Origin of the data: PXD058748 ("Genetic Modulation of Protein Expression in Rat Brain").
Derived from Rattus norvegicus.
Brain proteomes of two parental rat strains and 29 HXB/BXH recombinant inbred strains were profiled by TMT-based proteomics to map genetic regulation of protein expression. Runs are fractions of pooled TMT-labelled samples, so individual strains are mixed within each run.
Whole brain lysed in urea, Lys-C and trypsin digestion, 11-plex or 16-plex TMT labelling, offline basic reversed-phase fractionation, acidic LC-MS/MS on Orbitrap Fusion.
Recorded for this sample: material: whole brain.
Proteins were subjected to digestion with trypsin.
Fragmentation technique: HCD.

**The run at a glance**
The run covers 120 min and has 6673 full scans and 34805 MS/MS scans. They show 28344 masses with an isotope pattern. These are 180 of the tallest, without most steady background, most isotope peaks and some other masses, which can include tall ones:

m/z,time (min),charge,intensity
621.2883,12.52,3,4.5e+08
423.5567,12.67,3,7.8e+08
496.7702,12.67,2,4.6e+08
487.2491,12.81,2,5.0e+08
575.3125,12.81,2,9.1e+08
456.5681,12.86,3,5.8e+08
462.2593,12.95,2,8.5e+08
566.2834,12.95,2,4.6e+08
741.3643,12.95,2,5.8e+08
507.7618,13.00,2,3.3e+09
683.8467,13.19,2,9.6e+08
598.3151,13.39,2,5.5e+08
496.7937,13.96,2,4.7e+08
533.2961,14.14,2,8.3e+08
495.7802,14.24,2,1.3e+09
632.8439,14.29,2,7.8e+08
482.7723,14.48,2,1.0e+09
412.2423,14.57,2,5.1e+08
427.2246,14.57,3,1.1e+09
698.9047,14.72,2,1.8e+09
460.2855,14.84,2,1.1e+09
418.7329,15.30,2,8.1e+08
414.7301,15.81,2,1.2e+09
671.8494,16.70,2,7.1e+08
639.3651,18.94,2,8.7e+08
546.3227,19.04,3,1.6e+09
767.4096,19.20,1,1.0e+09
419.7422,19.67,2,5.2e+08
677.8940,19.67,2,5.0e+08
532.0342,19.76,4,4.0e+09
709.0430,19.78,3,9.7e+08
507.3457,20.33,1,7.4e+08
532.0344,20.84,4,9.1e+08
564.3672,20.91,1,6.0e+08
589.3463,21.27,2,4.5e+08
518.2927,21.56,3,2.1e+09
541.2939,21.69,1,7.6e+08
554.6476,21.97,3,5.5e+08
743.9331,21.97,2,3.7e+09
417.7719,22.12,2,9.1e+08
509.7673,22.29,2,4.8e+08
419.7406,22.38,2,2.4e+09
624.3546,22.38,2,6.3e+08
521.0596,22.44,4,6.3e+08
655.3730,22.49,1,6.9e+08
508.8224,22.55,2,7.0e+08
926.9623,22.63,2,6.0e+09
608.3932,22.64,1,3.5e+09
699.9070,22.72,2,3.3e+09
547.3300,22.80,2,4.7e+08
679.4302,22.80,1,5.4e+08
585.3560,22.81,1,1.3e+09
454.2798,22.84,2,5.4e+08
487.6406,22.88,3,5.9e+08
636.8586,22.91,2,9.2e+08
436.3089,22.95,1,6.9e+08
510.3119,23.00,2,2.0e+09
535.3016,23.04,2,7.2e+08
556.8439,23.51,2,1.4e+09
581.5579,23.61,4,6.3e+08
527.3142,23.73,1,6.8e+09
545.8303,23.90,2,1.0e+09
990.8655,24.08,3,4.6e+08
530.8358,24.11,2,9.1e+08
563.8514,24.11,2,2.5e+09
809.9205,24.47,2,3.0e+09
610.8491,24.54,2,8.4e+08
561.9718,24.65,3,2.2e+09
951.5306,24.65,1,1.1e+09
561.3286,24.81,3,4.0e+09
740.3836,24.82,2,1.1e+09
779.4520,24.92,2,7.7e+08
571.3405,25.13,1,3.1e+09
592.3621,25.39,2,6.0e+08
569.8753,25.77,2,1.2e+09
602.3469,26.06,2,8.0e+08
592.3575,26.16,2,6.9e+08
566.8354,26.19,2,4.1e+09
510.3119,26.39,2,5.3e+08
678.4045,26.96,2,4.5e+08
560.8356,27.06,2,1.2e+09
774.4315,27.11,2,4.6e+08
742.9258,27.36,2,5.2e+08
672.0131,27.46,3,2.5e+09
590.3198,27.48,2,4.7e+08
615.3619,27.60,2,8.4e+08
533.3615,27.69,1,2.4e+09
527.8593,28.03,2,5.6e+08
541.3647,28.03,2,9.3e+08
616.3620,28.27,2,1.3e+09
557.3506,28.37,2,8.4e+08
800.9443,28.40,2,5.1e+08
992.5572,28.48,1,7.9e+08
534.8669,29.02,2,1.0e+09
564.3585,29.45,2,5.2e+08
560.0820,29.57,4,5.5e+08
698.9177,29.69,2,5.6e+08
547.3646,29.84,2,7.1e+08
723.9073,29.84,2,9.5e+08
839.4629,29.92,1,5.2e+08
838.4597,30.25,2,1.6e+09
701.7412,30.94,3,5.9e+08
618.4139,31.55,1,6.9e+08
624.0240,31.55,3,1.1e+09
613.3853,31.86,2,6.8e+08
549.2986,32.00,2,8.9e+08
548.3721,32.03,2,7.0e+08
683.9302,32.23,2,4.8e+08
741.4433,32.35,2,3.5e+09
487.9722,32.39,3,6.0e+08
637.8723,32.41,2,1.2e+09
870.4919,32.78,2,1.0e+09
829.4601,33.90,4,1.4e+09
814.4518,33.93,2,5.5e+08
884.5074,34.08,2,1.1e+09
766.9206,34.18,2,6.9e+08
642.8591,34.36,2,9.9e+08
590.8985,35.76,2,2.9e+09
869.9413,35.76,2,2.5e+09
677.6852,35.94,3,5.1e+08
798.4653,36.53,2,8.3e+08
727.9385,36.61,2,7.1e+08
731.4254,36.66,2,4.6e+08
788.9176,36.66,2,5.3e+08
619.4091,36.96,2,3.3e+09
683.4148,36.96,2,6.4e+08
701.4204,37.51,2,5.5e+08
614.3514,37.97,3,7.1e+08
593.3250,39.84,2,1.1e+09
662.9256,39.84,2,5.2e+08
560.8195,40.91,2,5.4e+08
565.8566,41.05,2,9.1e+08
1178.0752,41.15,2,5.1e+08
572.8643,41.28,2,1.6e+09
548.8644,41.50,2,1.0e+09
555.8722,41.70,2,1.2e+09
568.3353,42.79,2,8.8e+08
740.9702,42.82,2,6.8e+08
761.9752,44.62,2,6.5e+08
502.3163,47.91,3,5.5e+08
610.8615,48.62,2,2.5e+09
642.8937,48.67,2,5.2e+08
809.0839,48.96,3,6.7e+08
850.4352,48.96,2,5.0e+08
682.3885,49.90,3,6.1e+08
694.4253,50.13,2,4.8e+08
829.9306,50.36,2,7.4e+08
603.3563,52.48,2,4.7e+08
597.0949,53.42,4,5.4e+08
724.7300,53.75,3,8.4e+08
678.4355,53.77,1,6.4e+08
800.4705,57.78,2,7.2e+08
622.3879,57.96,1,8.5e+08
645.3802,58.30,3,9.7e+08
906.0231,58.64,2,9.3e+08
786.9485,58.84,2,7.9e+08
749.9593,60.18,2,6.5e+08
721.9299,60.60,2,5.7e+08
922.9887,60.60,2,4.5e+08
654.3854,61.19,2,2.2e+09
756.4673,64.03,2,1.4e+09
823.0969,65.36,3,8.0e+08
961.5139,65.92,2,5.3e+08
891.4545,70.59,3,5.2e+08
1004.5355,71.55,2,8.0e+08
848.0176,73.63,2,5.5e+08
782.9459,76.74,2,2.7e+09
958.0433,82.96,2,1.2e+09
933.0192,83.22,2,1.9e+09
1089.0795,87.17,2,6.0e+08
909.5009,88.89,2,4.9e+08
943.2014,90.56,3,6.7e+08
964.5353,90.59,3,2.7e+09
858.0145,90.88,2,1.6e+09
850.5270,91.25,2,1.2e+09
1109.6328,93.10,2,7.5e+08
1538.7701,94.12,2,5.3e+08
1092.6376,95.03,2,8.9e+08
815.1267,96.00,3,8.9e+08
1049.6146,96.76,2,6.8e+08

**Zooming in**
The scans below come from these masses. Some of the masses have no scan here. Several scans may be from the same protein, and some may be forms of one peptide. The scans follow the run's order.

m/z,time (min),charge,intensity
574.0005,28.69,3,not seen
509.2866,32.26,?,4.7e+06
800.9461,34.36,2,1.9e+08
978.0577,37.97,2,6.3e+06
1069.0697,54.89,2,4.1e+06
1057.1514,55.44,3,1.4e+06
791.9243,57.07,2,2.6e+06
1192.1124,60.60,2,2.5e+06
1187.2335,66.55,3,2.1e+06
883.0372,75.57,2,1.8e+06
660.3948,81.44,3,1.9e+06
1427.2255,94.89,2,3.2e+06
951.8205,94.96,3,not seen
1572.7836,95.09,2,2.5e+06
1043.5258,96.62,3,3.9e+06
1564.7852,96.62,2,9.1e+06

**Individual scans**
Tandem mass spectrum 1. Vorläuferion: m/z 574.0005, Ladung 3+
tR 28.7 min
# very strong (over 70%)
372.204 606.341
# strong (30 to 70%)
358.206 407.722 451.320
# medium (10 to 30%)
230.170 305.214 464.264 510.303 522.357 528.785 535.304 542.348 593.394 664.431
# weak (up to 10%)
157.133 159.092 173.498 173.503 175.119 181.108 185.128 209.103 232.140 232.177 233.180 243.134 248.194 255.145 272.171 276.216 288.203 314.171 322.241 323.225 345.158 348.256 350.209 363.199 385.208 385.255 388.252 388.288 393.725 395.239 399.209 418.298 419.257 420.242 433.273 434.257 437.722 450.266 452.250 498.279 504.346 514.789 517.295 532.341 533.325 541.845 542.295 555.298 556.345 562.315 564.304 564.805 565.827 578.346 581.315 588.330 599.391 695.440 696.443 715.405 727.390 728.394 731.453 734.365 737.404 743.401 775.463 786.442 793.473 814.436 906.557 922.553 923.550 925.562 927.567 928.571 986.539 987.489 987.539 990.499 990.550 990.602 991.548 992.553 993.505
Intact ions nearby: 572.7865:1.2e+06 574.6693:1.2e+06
Assigned peaks:
- internal AL-CO, 157.133
- internal AH-CO, 181.108
- internal AL, 185.128
- internal AH, 209.103
- internal LE, 243.134
- cleaved tag, 305.214
- internal ALE, 314.171
- b4-H2O²⁺, 363.199
- b4²⁺, 372.204
- internal ALEA, 385.208
- b5²⁺, 407.722
- b1, 434.257
- y1, 451.320
- b6²⁺, 464.264
- y2-H2O, 504.346
- b2-H2O, 517.295
- y2, 522.357
- b7²⁺, 528.785
- b2, 535.304
- b8-H2O²⁺, 555.298
- b8²⁺, 564.304
- b8²⁺ M+1, 564.805
- a3, 578.346
- b3-H2O, 588.330
- y3, 593.394
- b3, 606.341
- y4, 664.431
- a4, 715.405
- b4, 743.401
- y5-H2O, 775.463
- a5, 786.442
- y5, 793.473
- b5, 814.436
- y6, 906.557
Ranked matches:
1. [TMTpro]-ETAHALEAAAK[TMTpro] [0.99]
Protein: Coiled-coil domain-containing protein 141 (Ccdc141, D3ZEY0)

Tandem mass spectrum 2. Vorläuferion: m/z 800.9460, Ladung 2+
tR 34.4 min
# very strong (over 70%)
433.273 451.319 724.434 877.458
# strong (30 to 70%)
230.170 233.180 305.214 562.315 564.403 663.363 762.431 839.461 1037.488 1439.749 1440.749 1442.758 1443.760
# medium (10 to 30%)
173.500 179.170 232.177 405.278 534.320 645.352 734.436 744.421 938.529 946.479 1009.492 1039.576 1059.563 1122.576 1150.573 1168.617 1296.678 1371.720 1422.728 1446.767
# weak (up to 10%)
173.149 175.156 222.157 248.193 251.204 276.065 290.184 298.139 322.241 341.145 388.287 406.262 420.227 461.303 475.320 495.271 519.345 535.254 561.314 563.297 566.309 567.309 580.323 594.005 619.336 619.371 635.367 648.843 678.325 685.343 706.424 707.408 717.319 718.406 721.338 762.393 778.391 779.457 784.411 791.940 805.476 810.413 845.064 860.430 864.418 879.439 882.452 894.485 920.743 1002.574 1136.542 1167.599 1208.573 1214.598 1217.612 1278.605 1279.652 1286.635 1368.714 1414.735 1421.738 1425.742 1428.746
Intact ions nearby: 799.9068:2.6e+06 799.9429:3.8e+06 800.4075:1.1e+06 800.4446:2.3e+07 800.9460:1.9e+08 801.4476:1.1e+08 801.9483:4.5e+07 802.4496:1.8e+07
Assigned peaks:
- internal DC[Carbamidomethyl], 276.065
- cleaved tag, 305.214
- a1, 405.278
- b1, 433.273
- y1, 451.319
- a2, 534.320
- b2, 562.315
- y2, 564.403
- a3, 635.367
- b3-H2O, 645.352
- b3, 663.363
- y3-H2O, 706.424
- y3-NH3, 707.408
- y3, 724.434
- a4, 734.436
- b4-H2O, 744.421
- b4, 762.431
- precursor-H2O²⁺, 791.940
- y4, 839.461
- b5-NH3, 860.430
- b5, 877.458
- y5, 938.529
- a6, 1009.492
- b6, 1037.488
- y6, 1039.576
- a7, 1122.576
- b7, 1150.573
- y7, 1168.617
Ranked matches:
1. [TMTpro]-QETVDC[Carbamidomethyl]LK[TMTpro] [0.99]
Protein: Calcium/calmodulin-dependent protein kinase type II subunit alpha (Camk2a, P11275) (or a close relative)

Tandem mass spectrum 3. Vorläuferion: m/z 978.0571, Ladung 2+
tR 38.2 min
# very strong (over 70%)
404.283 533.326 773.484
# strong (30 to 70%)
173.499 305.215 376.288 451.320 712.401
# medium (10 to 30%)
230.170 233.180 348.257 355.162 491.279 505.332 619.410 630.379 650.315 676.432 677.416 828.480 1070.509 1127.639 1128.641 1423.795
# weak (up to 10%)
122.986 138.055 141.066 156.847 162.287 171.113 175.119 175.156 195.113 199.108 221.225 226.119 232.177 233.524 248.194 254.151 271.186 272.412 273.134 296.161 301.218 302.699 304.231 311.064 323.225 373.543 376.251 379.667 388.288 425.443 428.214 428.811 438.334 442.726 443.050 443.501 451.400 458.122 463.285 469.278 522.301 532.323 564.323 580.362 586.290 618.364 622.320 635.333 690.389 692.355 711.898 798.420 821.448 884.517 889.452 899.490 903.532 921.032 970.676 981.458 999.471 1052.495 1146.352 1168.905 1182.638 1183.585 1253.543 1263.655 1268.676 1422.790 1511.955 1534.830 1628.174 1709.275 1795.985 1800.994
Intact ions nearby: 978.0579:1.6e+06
Assigned peaks:
- internal PT-CO, 171.113
- internal PP, 195.113
- internal PT, 199.108
- internal PQ, 226.119
- internal PPT, 296.161
- cleaved tag, 305.215
- internal PQE, 355.162
- a1, 376.288
- b1, 404.283
- y1, 451.320
- a2, 505.332
- b2, 533.326
- y8²⁺, 564.323
- y3, 619.410
- b3, 630.379
- internal PPTPQE, 650.315
- y4, 676.432
- y11²⁺, 711.898
- y5, 773.484
- b5, 828.480
- y6-H2O, 884.517
- y8, 1127.639
- y8 M+1, 1128.641
- b8, 1182.638
- y11, 1422.790
Ranked matches:
1. [TMTpro]-VEPPTPQEPGPAK[TMTpro] [0.99]
Protein: Myosin phosphatase Rho interacting protein (Mprip, A0A0G2JUR5)

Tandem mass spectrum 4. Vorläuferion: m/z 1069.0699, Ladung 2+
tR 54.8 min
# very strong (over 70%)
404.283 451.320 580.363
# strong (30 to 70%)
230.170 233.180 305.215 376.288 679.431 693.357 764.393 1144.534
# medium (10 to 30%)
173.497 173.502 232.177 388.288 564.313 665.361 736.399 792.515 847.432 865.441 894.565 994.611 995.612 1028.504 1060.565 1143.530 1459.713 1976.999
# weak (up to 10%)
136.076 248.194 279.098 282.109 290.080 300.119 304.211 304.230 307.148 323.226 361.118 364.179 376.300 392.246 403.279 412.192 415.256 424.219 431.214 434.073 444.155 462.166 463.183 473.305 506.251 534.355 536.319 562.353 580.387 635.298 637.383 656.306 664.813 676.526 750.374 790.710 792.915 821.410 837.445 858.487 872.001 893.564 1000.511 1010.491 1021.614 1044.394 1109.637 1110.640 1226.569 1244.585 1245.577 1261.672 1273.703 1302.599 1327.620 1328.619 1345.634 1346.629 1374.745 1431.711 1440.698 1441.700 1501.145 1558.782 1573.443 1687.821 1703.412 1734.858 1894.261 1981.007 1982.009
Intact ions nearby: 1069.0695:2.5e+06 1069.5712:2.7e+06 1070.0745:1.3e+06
Assigned peaks:
- Imm-Y, 136.076
- internal YD, 279.098
- internal C[Carbamidomethyl]E, 290.080
- cleaved tag, 305.215
- internal C[Carbamidomethyl]EA, 361.118
- a1, 376.288
- b1, 404.283
- internal TTLV, 415.256
- internal DTTL, 431.214
- y1, 451.320
- internal C[Carbamidomethyl]EAT, 462.166
- a2, 536.319
- y2-H2O, 562.353
- b2, 564.313
- y2, 580.363
- a3, 665.361
- y3, 679.431
- b3, 693.357
- a4, 736.399
- b4, 764.393
- y4, 792.515
- a5, 837.445
- b5-H2O, 847.432
- b5, 865.441
- y5, 893.564
- y5 M+1, 894.565
- y6, 994.611
- y6 M+1, 995.612
- a6, 1000.511
- b6-H2O, 1010.491
- b6, 1028.504
- precursor-NH3²⁺, 1060.565
- y7, 1109.637
- y7 M+1, 1110.640
- b7, 1143.530
- b7 M+1, 1144.534
- b8-H2O, 1226.569
- b8, 1244.585
- b9-H2O, 1327.620
- b9, 1345.634
- b9 M+1, 1346.629
- b10-H2O, 1440.698
- b10-H2O M+1, 1441.700
Ranked matches:
1. [TMTpro]-VC[Carbamidomethyl]EATYDTTLVEK[TMTpro] [0.99]
Protein: Protein tyrosine phosphatase type IVA 1 (Ptp4a1, Q78EG7)

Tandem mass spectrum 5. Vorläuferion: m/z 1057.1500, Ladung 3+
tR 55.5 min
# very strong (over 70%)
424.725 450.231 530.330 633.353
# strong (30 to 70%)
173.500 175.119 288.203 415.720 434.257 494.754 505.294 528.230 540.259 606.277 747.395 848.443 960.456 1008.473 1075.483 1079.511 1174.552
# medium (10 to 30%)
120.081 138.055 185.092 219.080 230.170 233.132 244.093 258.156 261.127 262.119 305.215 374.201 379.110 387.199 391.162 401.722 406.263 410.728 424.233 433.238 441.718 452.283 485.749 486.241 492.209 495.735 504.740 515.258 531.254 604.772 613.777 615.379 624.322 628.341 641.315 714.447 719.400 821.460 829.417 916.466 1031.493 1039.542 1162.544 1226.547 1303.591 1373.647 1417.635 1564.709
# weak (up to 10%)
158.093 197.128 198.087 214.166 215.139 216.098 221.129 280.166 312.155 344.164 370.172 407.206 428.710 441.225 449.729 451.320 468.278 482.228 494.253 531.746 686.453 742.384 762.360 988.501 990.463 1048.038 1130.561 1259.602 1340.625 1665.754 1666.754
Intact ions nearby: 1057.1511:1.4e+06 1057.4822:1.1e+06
Assigned peaks:
- Imm-F, 120.081
- y1-NH3, 158.093
- y1, 175.119
- cleaved tag, 305.215
- internal C[Carbamidomethyl]AM[Oxidation], 379.110
- internal FNE, 391.162
- a1, 406.263
- b1, 434.257
- internal TFNE, 492.209
- b2, 505.294
- b3, 633.353
- a4, 719.400
- b4, 747.395
- b5, 848.443
- y8-CH4SO, 960.456
- b6-H2O, 990.463
- b6, 1008.473
- y9-CH4SO, 1075.483
- b7, 1079.511
- b8-CH4SO, 1162.544
- y10-CH4SO, 1174.552
- b8, 1226.547
- y11-CH4SO, 1303.591
- y12-CH4SO, 1417.635
- y13-CH4SO, 1564.709
- y14-CH4SO, 1665.754
- y14-CH4SO M+1, 1666.754
Ranked matches:
1. [TMTpro]-EAQNTC[Carbamidomethyl]AM[Oxidation]LTTFNEVDM[Oxidation]SNIQEMR [0.75]
2. [TMTpro]-EAQNTC[Carbamidomethyl]AM[Oxidation]LTTFNEVDMSNIQEM[Oxidation]R [0.15]
Protein: Dihydrolipoyllysine-residue succinyltransferase component of 2-oxoglutarate dehydrogenase complex, mitochondrial (Dlst, Q01205)

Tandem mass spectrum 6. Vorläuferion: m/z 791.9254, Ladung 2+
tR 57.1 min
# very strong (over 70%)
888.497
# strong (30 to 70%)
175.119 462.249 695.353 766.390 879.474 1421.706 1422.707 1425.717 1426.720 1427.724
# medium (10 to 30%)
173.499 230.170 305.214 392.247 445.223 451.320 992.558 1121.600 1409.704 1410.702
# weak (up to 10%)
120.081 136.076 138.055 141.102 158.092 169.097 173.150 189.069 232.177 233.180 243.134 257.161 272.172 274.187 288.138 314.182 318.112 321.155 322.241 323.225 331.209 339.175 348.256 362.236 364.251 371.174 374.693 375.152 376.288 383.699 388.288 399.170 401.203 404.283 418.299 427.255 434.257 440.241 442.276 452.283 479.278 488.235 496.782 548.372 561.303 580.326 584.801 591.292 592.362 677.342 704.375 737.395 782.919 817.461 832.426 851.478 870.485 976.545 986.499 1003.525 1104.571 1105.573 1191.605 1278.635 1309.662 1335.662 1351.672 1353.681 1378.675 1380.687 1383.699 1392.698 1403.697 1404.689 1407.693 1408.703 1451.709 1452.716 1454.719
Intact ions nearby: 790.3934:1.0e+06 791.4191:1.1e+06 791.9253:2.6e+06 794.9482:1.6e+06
Assigned peaks:
- y1-NH3, 158.092
- y1, 175.119
- internal MG, 189.069
- internal IE, 243.134
- y2-NH3, 257.161
- y2, 274.187
- internal MGV, 288.138
- cleaved tag, 305.214
- y3-NH3, 314.182
- internal EMG, 318.112
- y3, 331.209
- a1, 364.251
- internal STDA, 375.152
- b1, 392.247
- internal TDAL, 401.203
- internal ALIE, 427.255
- y4-NH3, 445.223
- y4, 462.249
- b2, 479.278
- b3, 580.326
- y5, 591.292
- b4-H2O, 677.342
- b4, 695.353
- y6, 704.375
- b5, 766.390
- precursor-H2O²⁺, 782.919
- y7, 817.461
- a6, 851.478
- y8-H2O, 870.485
- b6, 879.474
- y8, 888.497
- y9-NH3, 986.499
- b7, 992.558
- y9, 1003.525
- y10, 1104.571
- y10 M+1, 1105.573
- b8, 1121.600
- y11, 1191.605
- b10, 1309.662
Ranked matches:
1. [TMTpro]-SSTDALIEMGVR [0.99]
Protein: HECT and RLD domain containing E3 ubiquitin protein ligase family member 1 (Herc1, A0A0G2JTT6)

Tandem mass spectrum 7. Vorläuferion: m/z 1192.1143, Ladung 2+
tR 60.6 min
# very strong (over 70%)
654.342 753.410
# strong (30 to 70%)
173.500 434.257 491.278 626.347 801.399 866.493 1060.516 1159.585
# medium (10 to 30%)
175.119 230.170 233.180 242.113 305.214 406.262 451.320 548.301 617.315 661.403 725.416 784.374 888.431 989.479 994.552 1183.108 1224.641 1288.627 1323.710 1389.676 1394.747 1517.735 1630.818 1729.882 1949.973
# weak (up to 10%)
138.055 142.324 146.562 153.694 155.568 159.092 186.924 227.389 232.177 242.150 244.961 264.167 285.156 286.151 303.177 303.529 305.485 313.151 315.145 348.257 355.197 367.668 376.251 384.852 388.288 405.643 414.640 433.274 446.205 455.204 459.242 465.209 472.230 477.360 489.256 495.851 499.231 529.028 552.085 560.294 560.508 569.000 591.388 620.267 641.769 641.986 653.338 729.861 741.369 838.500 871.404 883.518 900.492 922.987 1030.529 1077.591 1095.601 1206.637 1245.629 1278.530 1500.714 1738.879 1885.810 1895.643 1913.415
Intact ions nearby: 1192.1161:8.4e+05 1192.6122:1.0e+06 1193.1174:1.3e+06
Assigned peaks:
- Imm-W, 159.092
- y1, 175.119
- internal PSG, 242.113
- internal LQ, 242.150
- y2-NH3, 286.151
- y2, 303.177
- cleaved tag, 305.214
- internal PSGA, 313.151
- internal WQ, 315.145
- a1, 406.262
- b1, 434.257
- y3-NH3, 472.230
- y3, 489.256
- b2, 491.278
- internal PSGAW, 499.231
- y4, 560.294
- y5, 617.315
- a3, 626.347
- b3, 654.342
- a4, 725.416
- b4, 753.410
- y7-NH3, 784.374
- y7, 801.399
- a5, 838.500
- b5, 866.493
- y8-NH3, 871.404
- y8, 888.431
- y9, 989.479
- b6, 994.552
- y10, 1060.516
- b7-H2O, 1077.591
- b7, 1095.601
- y11, 1159.585
- precursor-H2O²⁺, 1183.108
- b8-H2O, 1206.637
- b8, 1224.641
- y12, 1288.627
- b9, 1323.710
- y13, 1389.676
- b10, 1394.747
- y14-NH3, 1500.714
- y14, 1517.735
- y15, 1630.818
- y16, 1729.882
- y18, 1949.973
Ranked matches:
1. [TMTpro]-EGYVLQTEVATSPSGAWQR [0.99]
Protein: Myosin phosphatase Rho interacting protein (Mprip, A0A0G2JUR5)

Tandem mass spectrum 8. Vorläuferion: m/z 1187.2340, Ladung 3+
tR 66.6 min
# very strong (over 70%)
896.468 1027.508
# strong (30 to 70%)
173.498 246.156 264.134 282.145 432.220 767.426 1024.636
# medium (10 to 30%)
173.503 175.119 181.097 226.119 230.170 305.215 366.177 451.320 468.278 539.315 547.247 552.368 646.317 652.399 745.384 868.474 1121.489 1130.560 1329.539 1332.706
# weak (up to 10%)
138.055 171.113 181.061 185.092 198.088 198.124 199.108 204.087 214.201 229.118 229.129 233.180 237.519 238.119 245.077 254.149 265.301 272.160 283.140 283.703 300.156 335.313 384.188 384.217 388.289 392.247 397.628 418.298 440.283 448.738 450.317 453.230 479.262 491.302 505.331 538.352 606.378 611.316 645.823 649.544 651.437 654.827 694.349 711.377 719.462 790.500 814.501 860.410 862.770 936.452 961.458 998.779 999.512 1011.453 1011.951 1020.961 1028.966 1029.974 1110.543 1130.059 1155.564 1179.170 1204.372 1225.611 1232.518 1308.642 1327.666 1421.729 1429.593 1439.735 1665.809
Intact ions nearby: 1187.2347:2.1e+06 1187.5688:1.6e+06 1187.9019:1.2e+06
Assigned peaks:
- internal PT-CO, 171.113
- y1, 175.119
- internal PT-H2O, 181.097
- internal PQ-CO, 198.124
- internal PT, 199.108
- internal PQ, 226.119
- internal LD, 229.118
- y2-NH3, 229.129
- internal DE, 245.077
- y2, 246.156
- internal GTI-H2O, 254.149
- internal GTI, 272.160
- internal PQG, 283.140
- internal ALD, 300.156
- cleaved tag, 305.215
- internal PQGT, 384.188
- y4, 432.220
- a1, 440.283
- b1, 468.278
- b2, 539.315
- y5, 547.247
- internal PQGTIN, 611.316
- y6, 646.317
- b3, 652.399
- y7, 745.384
- b4, 767.426
- y8, 860.410
- a5, 868.474
- b5, 896.468
- y9, 961.458
- a6, 999.512
- b6, 1027.508
- y10, 1121.489
- b8, 1225.611
- y11-NH3, 1232.518
- b9-H2O, 1308.642
- b10-H2O, 1421.729
- b10, 1439.735
Ranked matches:
1. [TMTpro]-YALDEMPTTLPQGTINM[Oxidation]NQC[Carbamidomethyl]TDVVDGEAR [0.90]
Protein: Myosin phosphatase Rho interacting protein (Mprip, A0A0G2JUR5)

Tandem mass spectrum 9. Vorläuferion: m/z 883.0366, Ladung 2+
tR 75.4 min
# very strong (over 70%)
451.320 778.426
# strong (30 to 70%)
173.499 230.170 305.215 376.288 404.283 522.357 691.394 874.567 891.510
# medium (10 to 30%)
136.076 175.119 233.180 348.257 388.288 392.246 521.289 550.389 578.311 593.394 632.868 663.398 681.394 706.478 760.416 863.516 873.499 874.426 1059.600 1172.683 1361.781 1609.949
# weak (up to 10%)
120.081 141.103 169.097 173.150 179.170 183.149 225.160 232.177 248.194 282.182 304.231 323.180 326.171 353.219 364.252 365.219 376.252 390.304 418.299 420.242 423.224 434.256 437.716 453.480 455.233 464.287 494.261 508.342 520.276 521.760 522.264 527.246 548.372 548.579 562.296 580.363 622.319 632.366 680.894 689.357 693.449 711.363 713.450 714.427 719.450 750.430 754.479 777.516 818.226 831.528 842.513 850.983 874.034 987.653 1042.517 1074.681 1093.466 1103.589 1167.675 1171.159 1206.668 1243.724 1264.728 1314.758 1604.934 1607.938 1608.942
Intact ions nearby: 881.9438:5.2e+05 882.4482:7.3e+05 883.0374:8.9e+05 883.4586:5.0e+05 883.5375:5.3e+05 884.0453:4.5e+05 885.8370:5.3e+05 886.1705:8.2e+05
Assigned peaks:
- internal PA-CO, 141.103
- internal PA, 169.097
- internal LPA, 282.182
- cleaved tag, 305.215
- internal PALA, 353.219
- a1, 364.252
- b1, 392.246
- y1, 451.320
- b2, 521.289
- y2, 522.357
- b3, 578.311
- y3, 593.394
- a4, 663.398
- b4, 691.394
- y4, 706.478
- a5, 750.430
- b5-H2O, 760.416
- y5, 777.516
- b5, 778.426
- a6, 863.516
- b6-H2O, 873.499
- precursor-H2O²⁺, 874.034
- y6, 874.567
- b6, 891.510
- y7, 987.653
- b8, 1059.600
- y8, 1074.681
- b9, 1172.683
- b10, 1243.724
- b11, 1314.758
Ranked matches:
1. [TMTpro]-SEGLSLPALAAK[TMTpro] [0.99]
Protein: Coiled-coil domain-containing protein 141 (Ccdc141, D3ZEY0)

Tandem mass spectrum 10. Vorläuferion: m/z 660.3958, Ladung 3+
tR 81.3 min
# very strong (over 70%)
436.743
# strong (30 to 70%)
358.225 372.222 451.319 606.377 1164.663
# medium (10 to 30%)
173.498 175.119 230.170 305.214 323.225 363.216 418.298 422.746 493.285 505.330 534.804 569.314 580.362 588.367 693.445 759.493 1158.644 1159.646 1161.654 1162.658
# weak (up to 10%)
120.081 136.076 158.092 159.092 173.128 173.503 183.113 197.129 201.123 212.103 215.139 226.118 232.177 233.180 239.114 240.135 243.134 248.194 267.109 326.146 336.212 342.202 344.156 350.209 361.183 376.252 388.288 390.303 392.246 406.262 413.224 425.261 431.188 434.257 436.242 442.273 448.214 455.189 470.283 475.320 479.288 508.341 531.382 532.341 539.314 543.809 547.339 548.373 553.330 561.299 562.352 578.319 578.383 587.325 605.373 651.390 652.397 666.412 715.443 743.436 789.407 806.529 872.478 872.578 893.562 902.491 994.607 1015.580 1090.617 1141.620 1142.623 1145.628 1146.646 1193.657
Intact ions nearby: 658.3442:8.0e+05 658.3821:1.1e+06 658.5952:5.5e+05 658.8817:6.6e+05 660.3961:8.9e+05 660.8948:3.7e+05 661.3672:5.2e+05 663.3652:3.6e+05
Assigned peaks:
- internal SL-CO, 173.128
- internal SL-H2O, 183.113
- internal LT-H2O, 197.129
- internal SL, 201.123
- internal LT, 215.139
- internal TH, 239.114
- internal EL, 243.134
- internal HE, 267.109
- cleaved tag, 305.214
- internal STH, 326.146
- b4-H2O²⁺, 363.216
- b4²⁺, 372.222
- a1, 390.303
- b1, 418.298
- b5²⁺, 436.743
- y1, 451.319
- internal STHE, 455.189
- b6²⁺, 493.285
- b2, 505.330
- b7-H2O²⁺, 534.804
- b7²⁺, 543.809
- y2-H2O, 562.352
- b8-H2O²⁺, 578.319
- a3, 578.383
- y2, 580.362
- b8²⁺, 587.325
- b3-H2O, 588.367
- b3, 606.377
- y3, 693.445
- a4, 715.443
- b4, 743.436
- y4, 806.529
- b5, 872.478
- y5, 893.562
- y6, 994.607
Ranked matches:
1. [TMTpro]-LSTHELTSLLEK[TMTpro] [0.99]
Protein: Myosin phosphatase Rho interacting protein (Mprip, A0A0G2JUR5)

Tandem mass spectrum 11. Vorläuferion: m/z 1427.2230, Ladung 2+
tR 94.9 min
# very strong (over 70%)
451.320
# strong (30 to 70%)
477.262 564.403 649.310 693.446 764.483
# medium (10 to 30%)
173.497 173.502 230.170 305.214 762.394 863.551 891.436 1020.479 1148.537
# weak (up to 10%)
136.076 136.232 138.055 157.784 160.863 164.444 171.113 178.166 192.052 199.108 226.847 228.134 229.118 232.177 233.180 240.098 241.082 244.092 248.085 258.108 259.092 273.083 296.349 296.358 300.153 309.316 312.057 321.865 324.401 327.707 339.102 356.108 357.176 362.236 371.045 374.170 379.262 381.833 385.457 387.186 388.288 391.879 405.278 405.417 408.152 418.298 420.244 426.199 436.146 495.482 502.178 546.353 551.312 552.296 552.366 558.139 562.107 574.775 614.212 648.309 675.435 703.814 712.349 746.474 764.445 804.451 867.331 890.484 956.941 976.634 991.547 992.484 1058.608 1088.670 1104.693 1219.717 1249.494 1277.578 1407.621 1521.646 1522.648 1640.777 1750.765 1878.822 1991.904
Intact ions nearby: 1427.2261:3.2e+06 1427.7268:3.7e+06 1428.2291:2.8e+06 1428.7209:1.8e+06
Assigned peaks:
- internal VA, 171.113
- internal DL, 229.118
- internal EQ-H2O, 240.098
- internal EE-H2O, 241.082
- internal DQ, 244.092
- internal EQ, 258.108
- internal EE, 259.092
- internal VAE, 300.153
- cleaved tag, 305.214
- internal IDQ, 357.176
- b1, 362.236
- y1, 451.320
- b2, 477.262
- internal QEED, 502.178
- y2, 564.403
- b4, 649.310
- y3-H2O, 675.435
- y3, 693.446
- y4-H2O, 746.474
- b5, 762.394
- y4, 764.483
- y5, 863.551
- b6, 891.436
- y6, 976.634
- a7, 992.484
- b7, 1020.479
- y7, 1104.693
- b8, 1148.537
- y8, 1219.717
- b9, 1277.578
- b11, 1521.646
- b11 M+1, 1522.648
Ranked matches:
1. [TMTpro]-GDGDLEEQEEDIDQIVAEIK[TMTpro] [0.99]
Protein: Amyloid-beta A4 precursor protein-binding family A member 2 (Apba2, O35431)

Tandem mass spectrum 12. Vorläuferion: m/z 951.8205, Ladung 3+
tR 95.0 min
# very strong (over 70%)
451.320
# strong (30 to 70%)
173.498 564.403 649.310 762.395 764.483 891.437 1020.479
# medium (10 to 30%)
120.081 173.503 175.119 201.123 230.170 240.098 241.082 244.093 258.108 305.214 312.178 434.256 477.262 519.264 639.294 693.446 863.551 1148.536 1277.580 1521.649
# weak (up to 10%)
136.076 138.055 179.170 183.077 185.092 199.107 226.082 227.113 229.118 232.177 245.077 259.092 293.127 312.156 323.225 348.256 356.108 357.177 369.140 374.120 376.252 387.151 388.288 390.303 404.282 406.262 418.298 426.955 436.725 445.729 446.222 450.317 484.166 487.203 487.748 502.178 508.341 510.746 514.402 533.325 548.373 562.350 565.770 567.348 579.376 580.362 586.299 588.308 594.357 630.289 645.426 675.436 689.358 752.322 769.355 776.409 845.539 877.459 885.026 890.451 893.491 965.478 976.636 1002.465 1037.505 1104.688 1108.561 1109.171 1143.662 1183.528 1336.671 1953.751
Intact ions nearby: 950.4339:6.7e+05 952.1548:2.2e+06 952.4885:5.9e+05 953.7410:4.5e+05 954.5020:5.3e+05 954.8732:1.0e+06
The same neutral mass as scan 11, in a different charge state and at about the same time. Shared peaks include scan 11's b11, y1, y2, y3, y4, y5, y6 and y7.
Assigned peaks:
- internal DL-CO, 201.123
- internal DL, 229.118
- internal EQ-H2O, 240.098
- internal EE-H2O, 241.082
- internal DQ, 244.093
- internal ED, 245.077
- internal EQ, 258.108
- internal EE, 259.092
- cleaved tag, 305.214
- internal EED-H2O, 356.108
- internal IDQ, 357.177
- internal EEQ-H2O, 369.140
- internal EED, 374.120
- internal EEQ, 387.151
- y1, 451.320
- b2, 477.262
- internal DLEE, 487.203
- internal QEED, 502.178
- y2, 564.403
- b4, 649.310
- y3-H2O, 675.436
- y3, 693.446
- b5, 762.395
- y4, 764.483
- y5-H2O, 845.539
- y5, 863.551
- b6, 891.437
- y6, 976.636
- b7-H2O, 1002.465
- b7, 1020.479
- y7, 1104.688
- b8, 1148.536
- b9, 1277.580
- b11, 1521.649
Ranked matches:
1. [TMTpro]-GDGDLEEQEEDIDQIVAEIK[TMTpro] [0.99]
Protein: Amyloid-beta A4 precursor protein-binding family A member 2 (Apba2, O35431)
Looks chimeric with: [TMTpro]-EVNENFAIDLIAQQPVNEVDHR, 3+, precursor 952.15. Ions: y1 175.119, y2 312.178, b2 533.325, y6 769.355, b4 776.409, b5 890.451, y8 965.478, b7 1108.561, b9 1336.671

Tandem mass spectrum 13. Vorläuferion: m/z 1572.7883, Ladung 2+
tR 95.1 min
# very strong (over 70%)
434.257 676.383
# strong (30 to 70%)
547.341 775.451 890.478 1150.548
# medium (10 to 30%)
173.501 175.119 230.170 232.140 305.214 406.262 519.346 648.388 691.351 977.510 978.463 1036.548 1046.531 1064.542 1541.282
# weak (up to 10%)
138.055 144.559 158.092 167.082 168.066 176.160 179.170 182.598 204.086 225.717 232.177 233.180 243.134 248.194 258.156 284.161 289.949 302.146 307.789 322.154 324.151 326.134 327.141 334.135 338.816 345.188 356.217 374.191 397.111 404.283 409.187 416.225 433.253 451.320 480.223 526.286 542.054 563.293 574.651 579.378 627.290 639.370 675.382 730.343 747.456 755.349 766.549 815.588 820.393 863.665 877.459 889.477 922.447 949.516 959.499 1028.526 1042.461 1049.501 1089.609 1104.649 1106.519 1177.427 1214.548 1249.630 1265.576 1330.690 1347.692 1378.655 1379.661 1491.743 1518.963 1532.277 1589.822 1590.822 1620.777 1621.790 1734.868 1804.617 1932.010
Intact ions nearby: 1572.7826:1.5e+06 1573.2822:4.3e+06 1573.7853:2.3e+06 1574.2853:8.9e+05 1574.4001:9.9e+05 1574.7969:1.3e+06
Assigned peaks:
- y1-NH3, 158.092
- y1, 175.119
- internal IE, 243.134
- y2-CH4SO, 258.156
- internal PSV, 284.161
- cleaved tag, 305.214
- y2, 322.154
- y3-CH4SO, 345.188
- internal LEI, 356.217
- a1, 406.262
- y3, 409.187
- y4-CH4SO, 416.225
- b1, 434.257
- y4, 480.223
- a2, 519.346
- internal PSVLE, 526.286
- b2, 547.341
- y5-CH4SO, 563.293
- y5, 627.290
- internal PSVLEI, 639.370
- a3, 648.388
- b3, 676.383
- y6-CH4SO, 691.351
- a4, 747.456
- y6, 755.349
- b4, 775.451
- y7-CH4SO, 820.393
- b5, 890.478
- a6, 949.516
- b6-H2O, 959.499
- b6, 977.510
- y9-CH4SO, 978.463
- a7, 1036.548
- y9, 1042.461
- b7-H2O, 1046.531
- y10-CH4SO, 1049.501
- b7, 1064.542
- y11-CH4SO, 1150.548
- y11, 1214.548
- y12-CH4SO, 1265.576
- b10, 1347.692
- y13-CH4SO, 1378.655
- y14-CH4SO, 1491.743
- b12, 1589.822
- b12 M+1, 1590.822
- y15-CH4SO, 1620.777
- y15-CH4SO M+1, 1621.790
Ranked matches:
1. [TMTpro]-EIEVDSSPSVLEILDTAGTEQFASM[Oxidation]R [0.99]
Protein: Ras-related protein Rap-2b (Rap2b, P61227)

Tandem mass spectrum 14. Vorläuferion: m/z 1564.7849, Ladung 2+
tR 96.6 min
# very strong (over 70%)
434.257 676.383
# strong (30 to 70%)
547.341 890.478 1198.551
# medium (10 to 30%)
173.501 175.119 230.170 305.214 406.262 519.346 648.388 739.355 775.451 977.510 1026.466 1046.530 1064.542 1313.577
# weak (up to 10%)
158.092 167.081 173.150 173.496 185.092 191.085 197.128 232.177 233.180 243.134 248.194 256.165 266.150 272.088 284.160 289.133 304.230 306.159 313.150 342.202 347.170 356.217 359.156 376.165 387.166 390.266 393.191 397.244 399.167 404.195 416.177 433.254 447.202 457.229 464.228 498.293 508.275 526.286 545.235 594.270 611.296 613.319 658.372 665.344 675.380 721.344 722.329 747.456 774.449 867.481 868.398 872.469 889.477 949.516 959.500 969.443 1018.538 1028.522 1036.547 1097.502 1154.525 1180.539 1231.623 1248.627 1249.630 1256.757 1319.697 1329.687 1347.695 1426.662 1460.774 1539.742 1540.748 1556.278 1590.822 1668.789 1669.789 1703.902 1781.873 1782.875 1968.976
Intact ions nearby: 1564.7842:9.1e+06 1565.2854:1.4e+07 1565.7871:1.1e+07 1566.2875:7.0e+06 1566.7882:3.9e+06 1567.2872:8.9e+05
Compared with scan 13, the neutral mass is about 16.01 Da lighter. Shared peaks include that scan's b2, b3, b4, b5, b6, b7, b10 and y1. Moved by the same mass: scan 13's y4 to 464.228, y5 to 611.296, y6 to 739.355, y9 to 1026.466, y11 to 1198.551.
Assigned peaks:
- y1-NH3, 158.092
- internal SP-H2O, 167.081
- y1, 175.119
- internal SP, 185.092
- internal IE, 243.134
- internal PSV-H2O, 266.150
- internal PSV, 284.160
- y2-NH3, 289.133
- cleaved tag, 305.214
- y2, 306.159
- internal IEV, 342.202
- internal QFA, 347.170
- internal LEI, 356.217
- internal TEQ, 359.156
- y3-NH3, 376.165
- y3, 393.191
- internal PSVL, 397.244
- a1, 406.262
- internal GTEQ, 416.177
- b1, 434.257
- y4-NH3, 447.202
- internal IEVD, 457.229
- y4, 464.228
- a2, 519.346
- internal PSVLE, 526.286
- b2, 547.341
- y5-NH3, 594.270
- y5, 611.296
- a3, 648.388
- b3-H2O, 658.372
- b3, 676.383
- y6-H2O, 721.344
- y6-NH3, 722.329
- y6, 739.355
- a4, 747.456
- b4, 775.451
- y7, 868.398
- b5-H2O, 872.469
- b5, 890.478
- a6, 949.516
- b6-H2O, 959.500
- y8, 969.443
- b6, 977.510
- y9, 1026.466
- a7, 1036.547
- b7-H2O, 1046.530
- b7, 1064.542
- y10, 1097.502
- y11-H2O, 1180.539
- y11, 1198.551
- b9, 1248.627
- b9 M+1, 1249.630
- y12, 1313.577
- a10, 1319.697
- b10-H2O, 1329.687
- b10, 1347.695
- y13, 1426.662
- b11, 1460.774
- y14, 1539.742
- y14 M+1, 1540.748
- precursor-NH3²⁺, 1556.278
- y15, 1668.789
- y15 M+1, 1669.789
- y16, 1781.873
- y16 M+1, 1782.875
Ranked matches:
1. [TMTpro]-EIEVDSSPSVLEILDTAGTEQFASMR [0.99]
Protein: Ras-related protein Rap-2b (Rap2b, P61227)

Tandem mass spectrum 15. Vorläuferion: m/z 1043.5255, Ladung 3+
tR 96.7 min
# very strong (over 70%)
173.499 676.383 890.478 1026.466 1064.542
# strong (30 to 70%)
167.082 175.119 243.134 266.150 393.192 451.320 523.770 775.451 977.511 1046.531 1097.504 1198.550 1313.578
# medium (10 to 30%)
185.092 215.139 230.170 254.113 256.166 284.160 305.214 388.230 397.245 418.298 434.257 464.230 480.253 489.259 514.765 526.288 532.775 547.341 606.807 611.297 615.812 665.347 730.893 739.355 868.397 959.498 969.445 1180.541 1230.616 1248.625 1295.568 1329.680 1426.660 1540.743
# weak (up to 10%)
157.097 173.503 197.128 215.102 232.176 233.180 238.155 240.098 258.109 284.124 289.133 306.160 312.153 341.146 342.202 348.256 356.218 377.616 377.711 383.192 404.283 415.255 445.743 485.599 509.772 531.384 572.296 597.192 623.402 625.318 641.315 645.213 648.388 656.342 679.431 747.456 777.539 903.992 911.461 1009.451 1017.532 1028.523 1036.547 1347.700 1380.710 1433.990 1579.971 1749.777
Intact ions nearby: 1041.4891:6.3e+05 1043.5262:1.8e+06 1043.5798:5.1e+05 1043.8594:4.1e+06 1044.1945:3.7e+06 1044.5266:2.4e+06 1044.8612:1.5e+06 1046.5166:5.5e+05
The same neutral mass as scan 14, in a different charge state and at about the same time. The peaks in common include that scan's y6, y7, y8, y9, y10, y11, y12 and y13.
Assigned peaks:
- internal SP-CO, 157.097
- internal SP-H2O, 167.082
- y1, 175.119
- internal SP, 185.092
- internal VD, 215.102
- internal IE-CO, 215.139
- internal EQ-H2O, 240.098
- internal IE, 243.134
- internal EQ, 258.109
- internal PSV-H2O, 266.150
- internal PSV, 284.160
- y2-NH3, 289.133
- cleaved tag, 305.214
- y2, 306.160
- internal IEV, 342.202
- internal LEI, 356.218
- y3, 393.192
- internal PSVL, 397.245
- b1, 434.257
- y4, 464.230
- internal PSVLE, 526.288
- b2, 547.341
- y5, 611.297
- a3, 648.388
- b3, 676.383
- y6, 739.355
- a4, 747.456
- b4, 775.451
- y7, 868.397
- b5, 890.478
- b6-H2O, 959.498
- y8, 969.445
- b6, 977.511
- y9, 1026.466
- a7, 1036.547
- b7-H2O, 1046.531
- b7, 1064.542
- y10, 1097.504
- y11-H2O, 1180.541
- y11, 1198.550
- b9-H2O, 1230.616
- b9, 1248.625
- y12-H2O, 1295.568
- y12, 1313.578
- b10-H2O, 1329.680
- b10, 1347.700
- y13, 1426.660
Ranked matches:
1. [TMTpro]-EIEVDSSPSVLEILDTAGTEQFASMR [0.99]
Protein: Ras-related protein Rap-2b (Rap2b, P61227)

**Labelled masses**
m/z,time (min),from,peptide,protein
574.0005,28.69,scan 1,[TMTpro]-ETAHALEAAAK[TMTpro],Ccdc141
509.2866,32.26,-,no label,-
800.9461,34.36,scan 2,[TMTpro]-QETVDC[Carbamidomethyl]LK[TMTpro],Camk2a (or a close relative)
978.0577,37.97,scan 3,[TMTpro]-VEPPTPQEPGPAK[TMTpro],Mprip
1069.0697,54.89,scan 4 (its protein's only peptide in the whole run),[TMTpro]-VC[Carbamidomethyl]EATYDTTLVEK[TMTpro],Ptp4a1 (rests on one peptide)
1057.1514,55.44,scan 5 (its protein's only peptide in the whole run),[TMTpro]-EAQNTC[Carbamidomethyl]AM[Oxidation]LTTFNEVDM[Oxidation]SNIQEMR (site uncertain),Dlst (rests on one peptide)
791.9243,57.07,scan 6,[TMTpro]-SSTDALIEMGVR,Herc1
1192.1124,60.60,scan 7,[TMTpro]-EGYVLQTEVATSPSGAWQR,Mprip
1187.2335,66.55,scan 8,[TMTpro]-YALDEMPTTLPQGTINM[Oxidation]NQC[Carbamidomethyl]TDVVDGEAR,Mprip
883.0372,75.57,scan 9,[TMTpro]-SEGLSLPALAAK[TMTpro],Ccdc141
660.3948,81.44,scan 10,[TMTpro]-LSTHELTSLLEK[TMTpro],Mprip
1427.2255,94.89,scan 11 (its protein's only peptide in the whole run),[TMTpro]-GDGDLEEQEEDIDQIVAEIK[TMTpro],Apba2 (rests on one peptide)
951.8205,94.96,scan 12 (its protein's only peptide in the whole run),[TMTpro]-GDGDLEEQEEDIDQIVAEIK[TMTpro],Apba2 (rests on one peptide)
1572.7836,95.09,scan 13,[TMTpro]-EIEVDSSPSVLEILDTAGTEQFASM[Oxidation]R,Rap2b
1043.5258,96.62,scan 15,[TMTpro]-EIEVDSSPSVLEILDTAGTEQFASMR,Rap2b
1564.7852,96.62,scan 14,[TMTpro]-EIEVDSSPSVLEILDTAGTEQFASMR,Rap2b

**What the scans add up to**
- Scans 1 and 9: 2 peptides of Coiled-coil domain-containing protein 141 (Ccdc141, D3ZEY0). These scans cover residues 381-392 and 510-520 of its 1530 residues.
- Scans 3, 7, 8 and 10: 4 peptides of Myosin phosphatase Rho interacting protein (Mprip, A0A0G2JUR5). These scans cover residues 84-112, 162-174, 792-803 and 838-856 of its 2428 residues.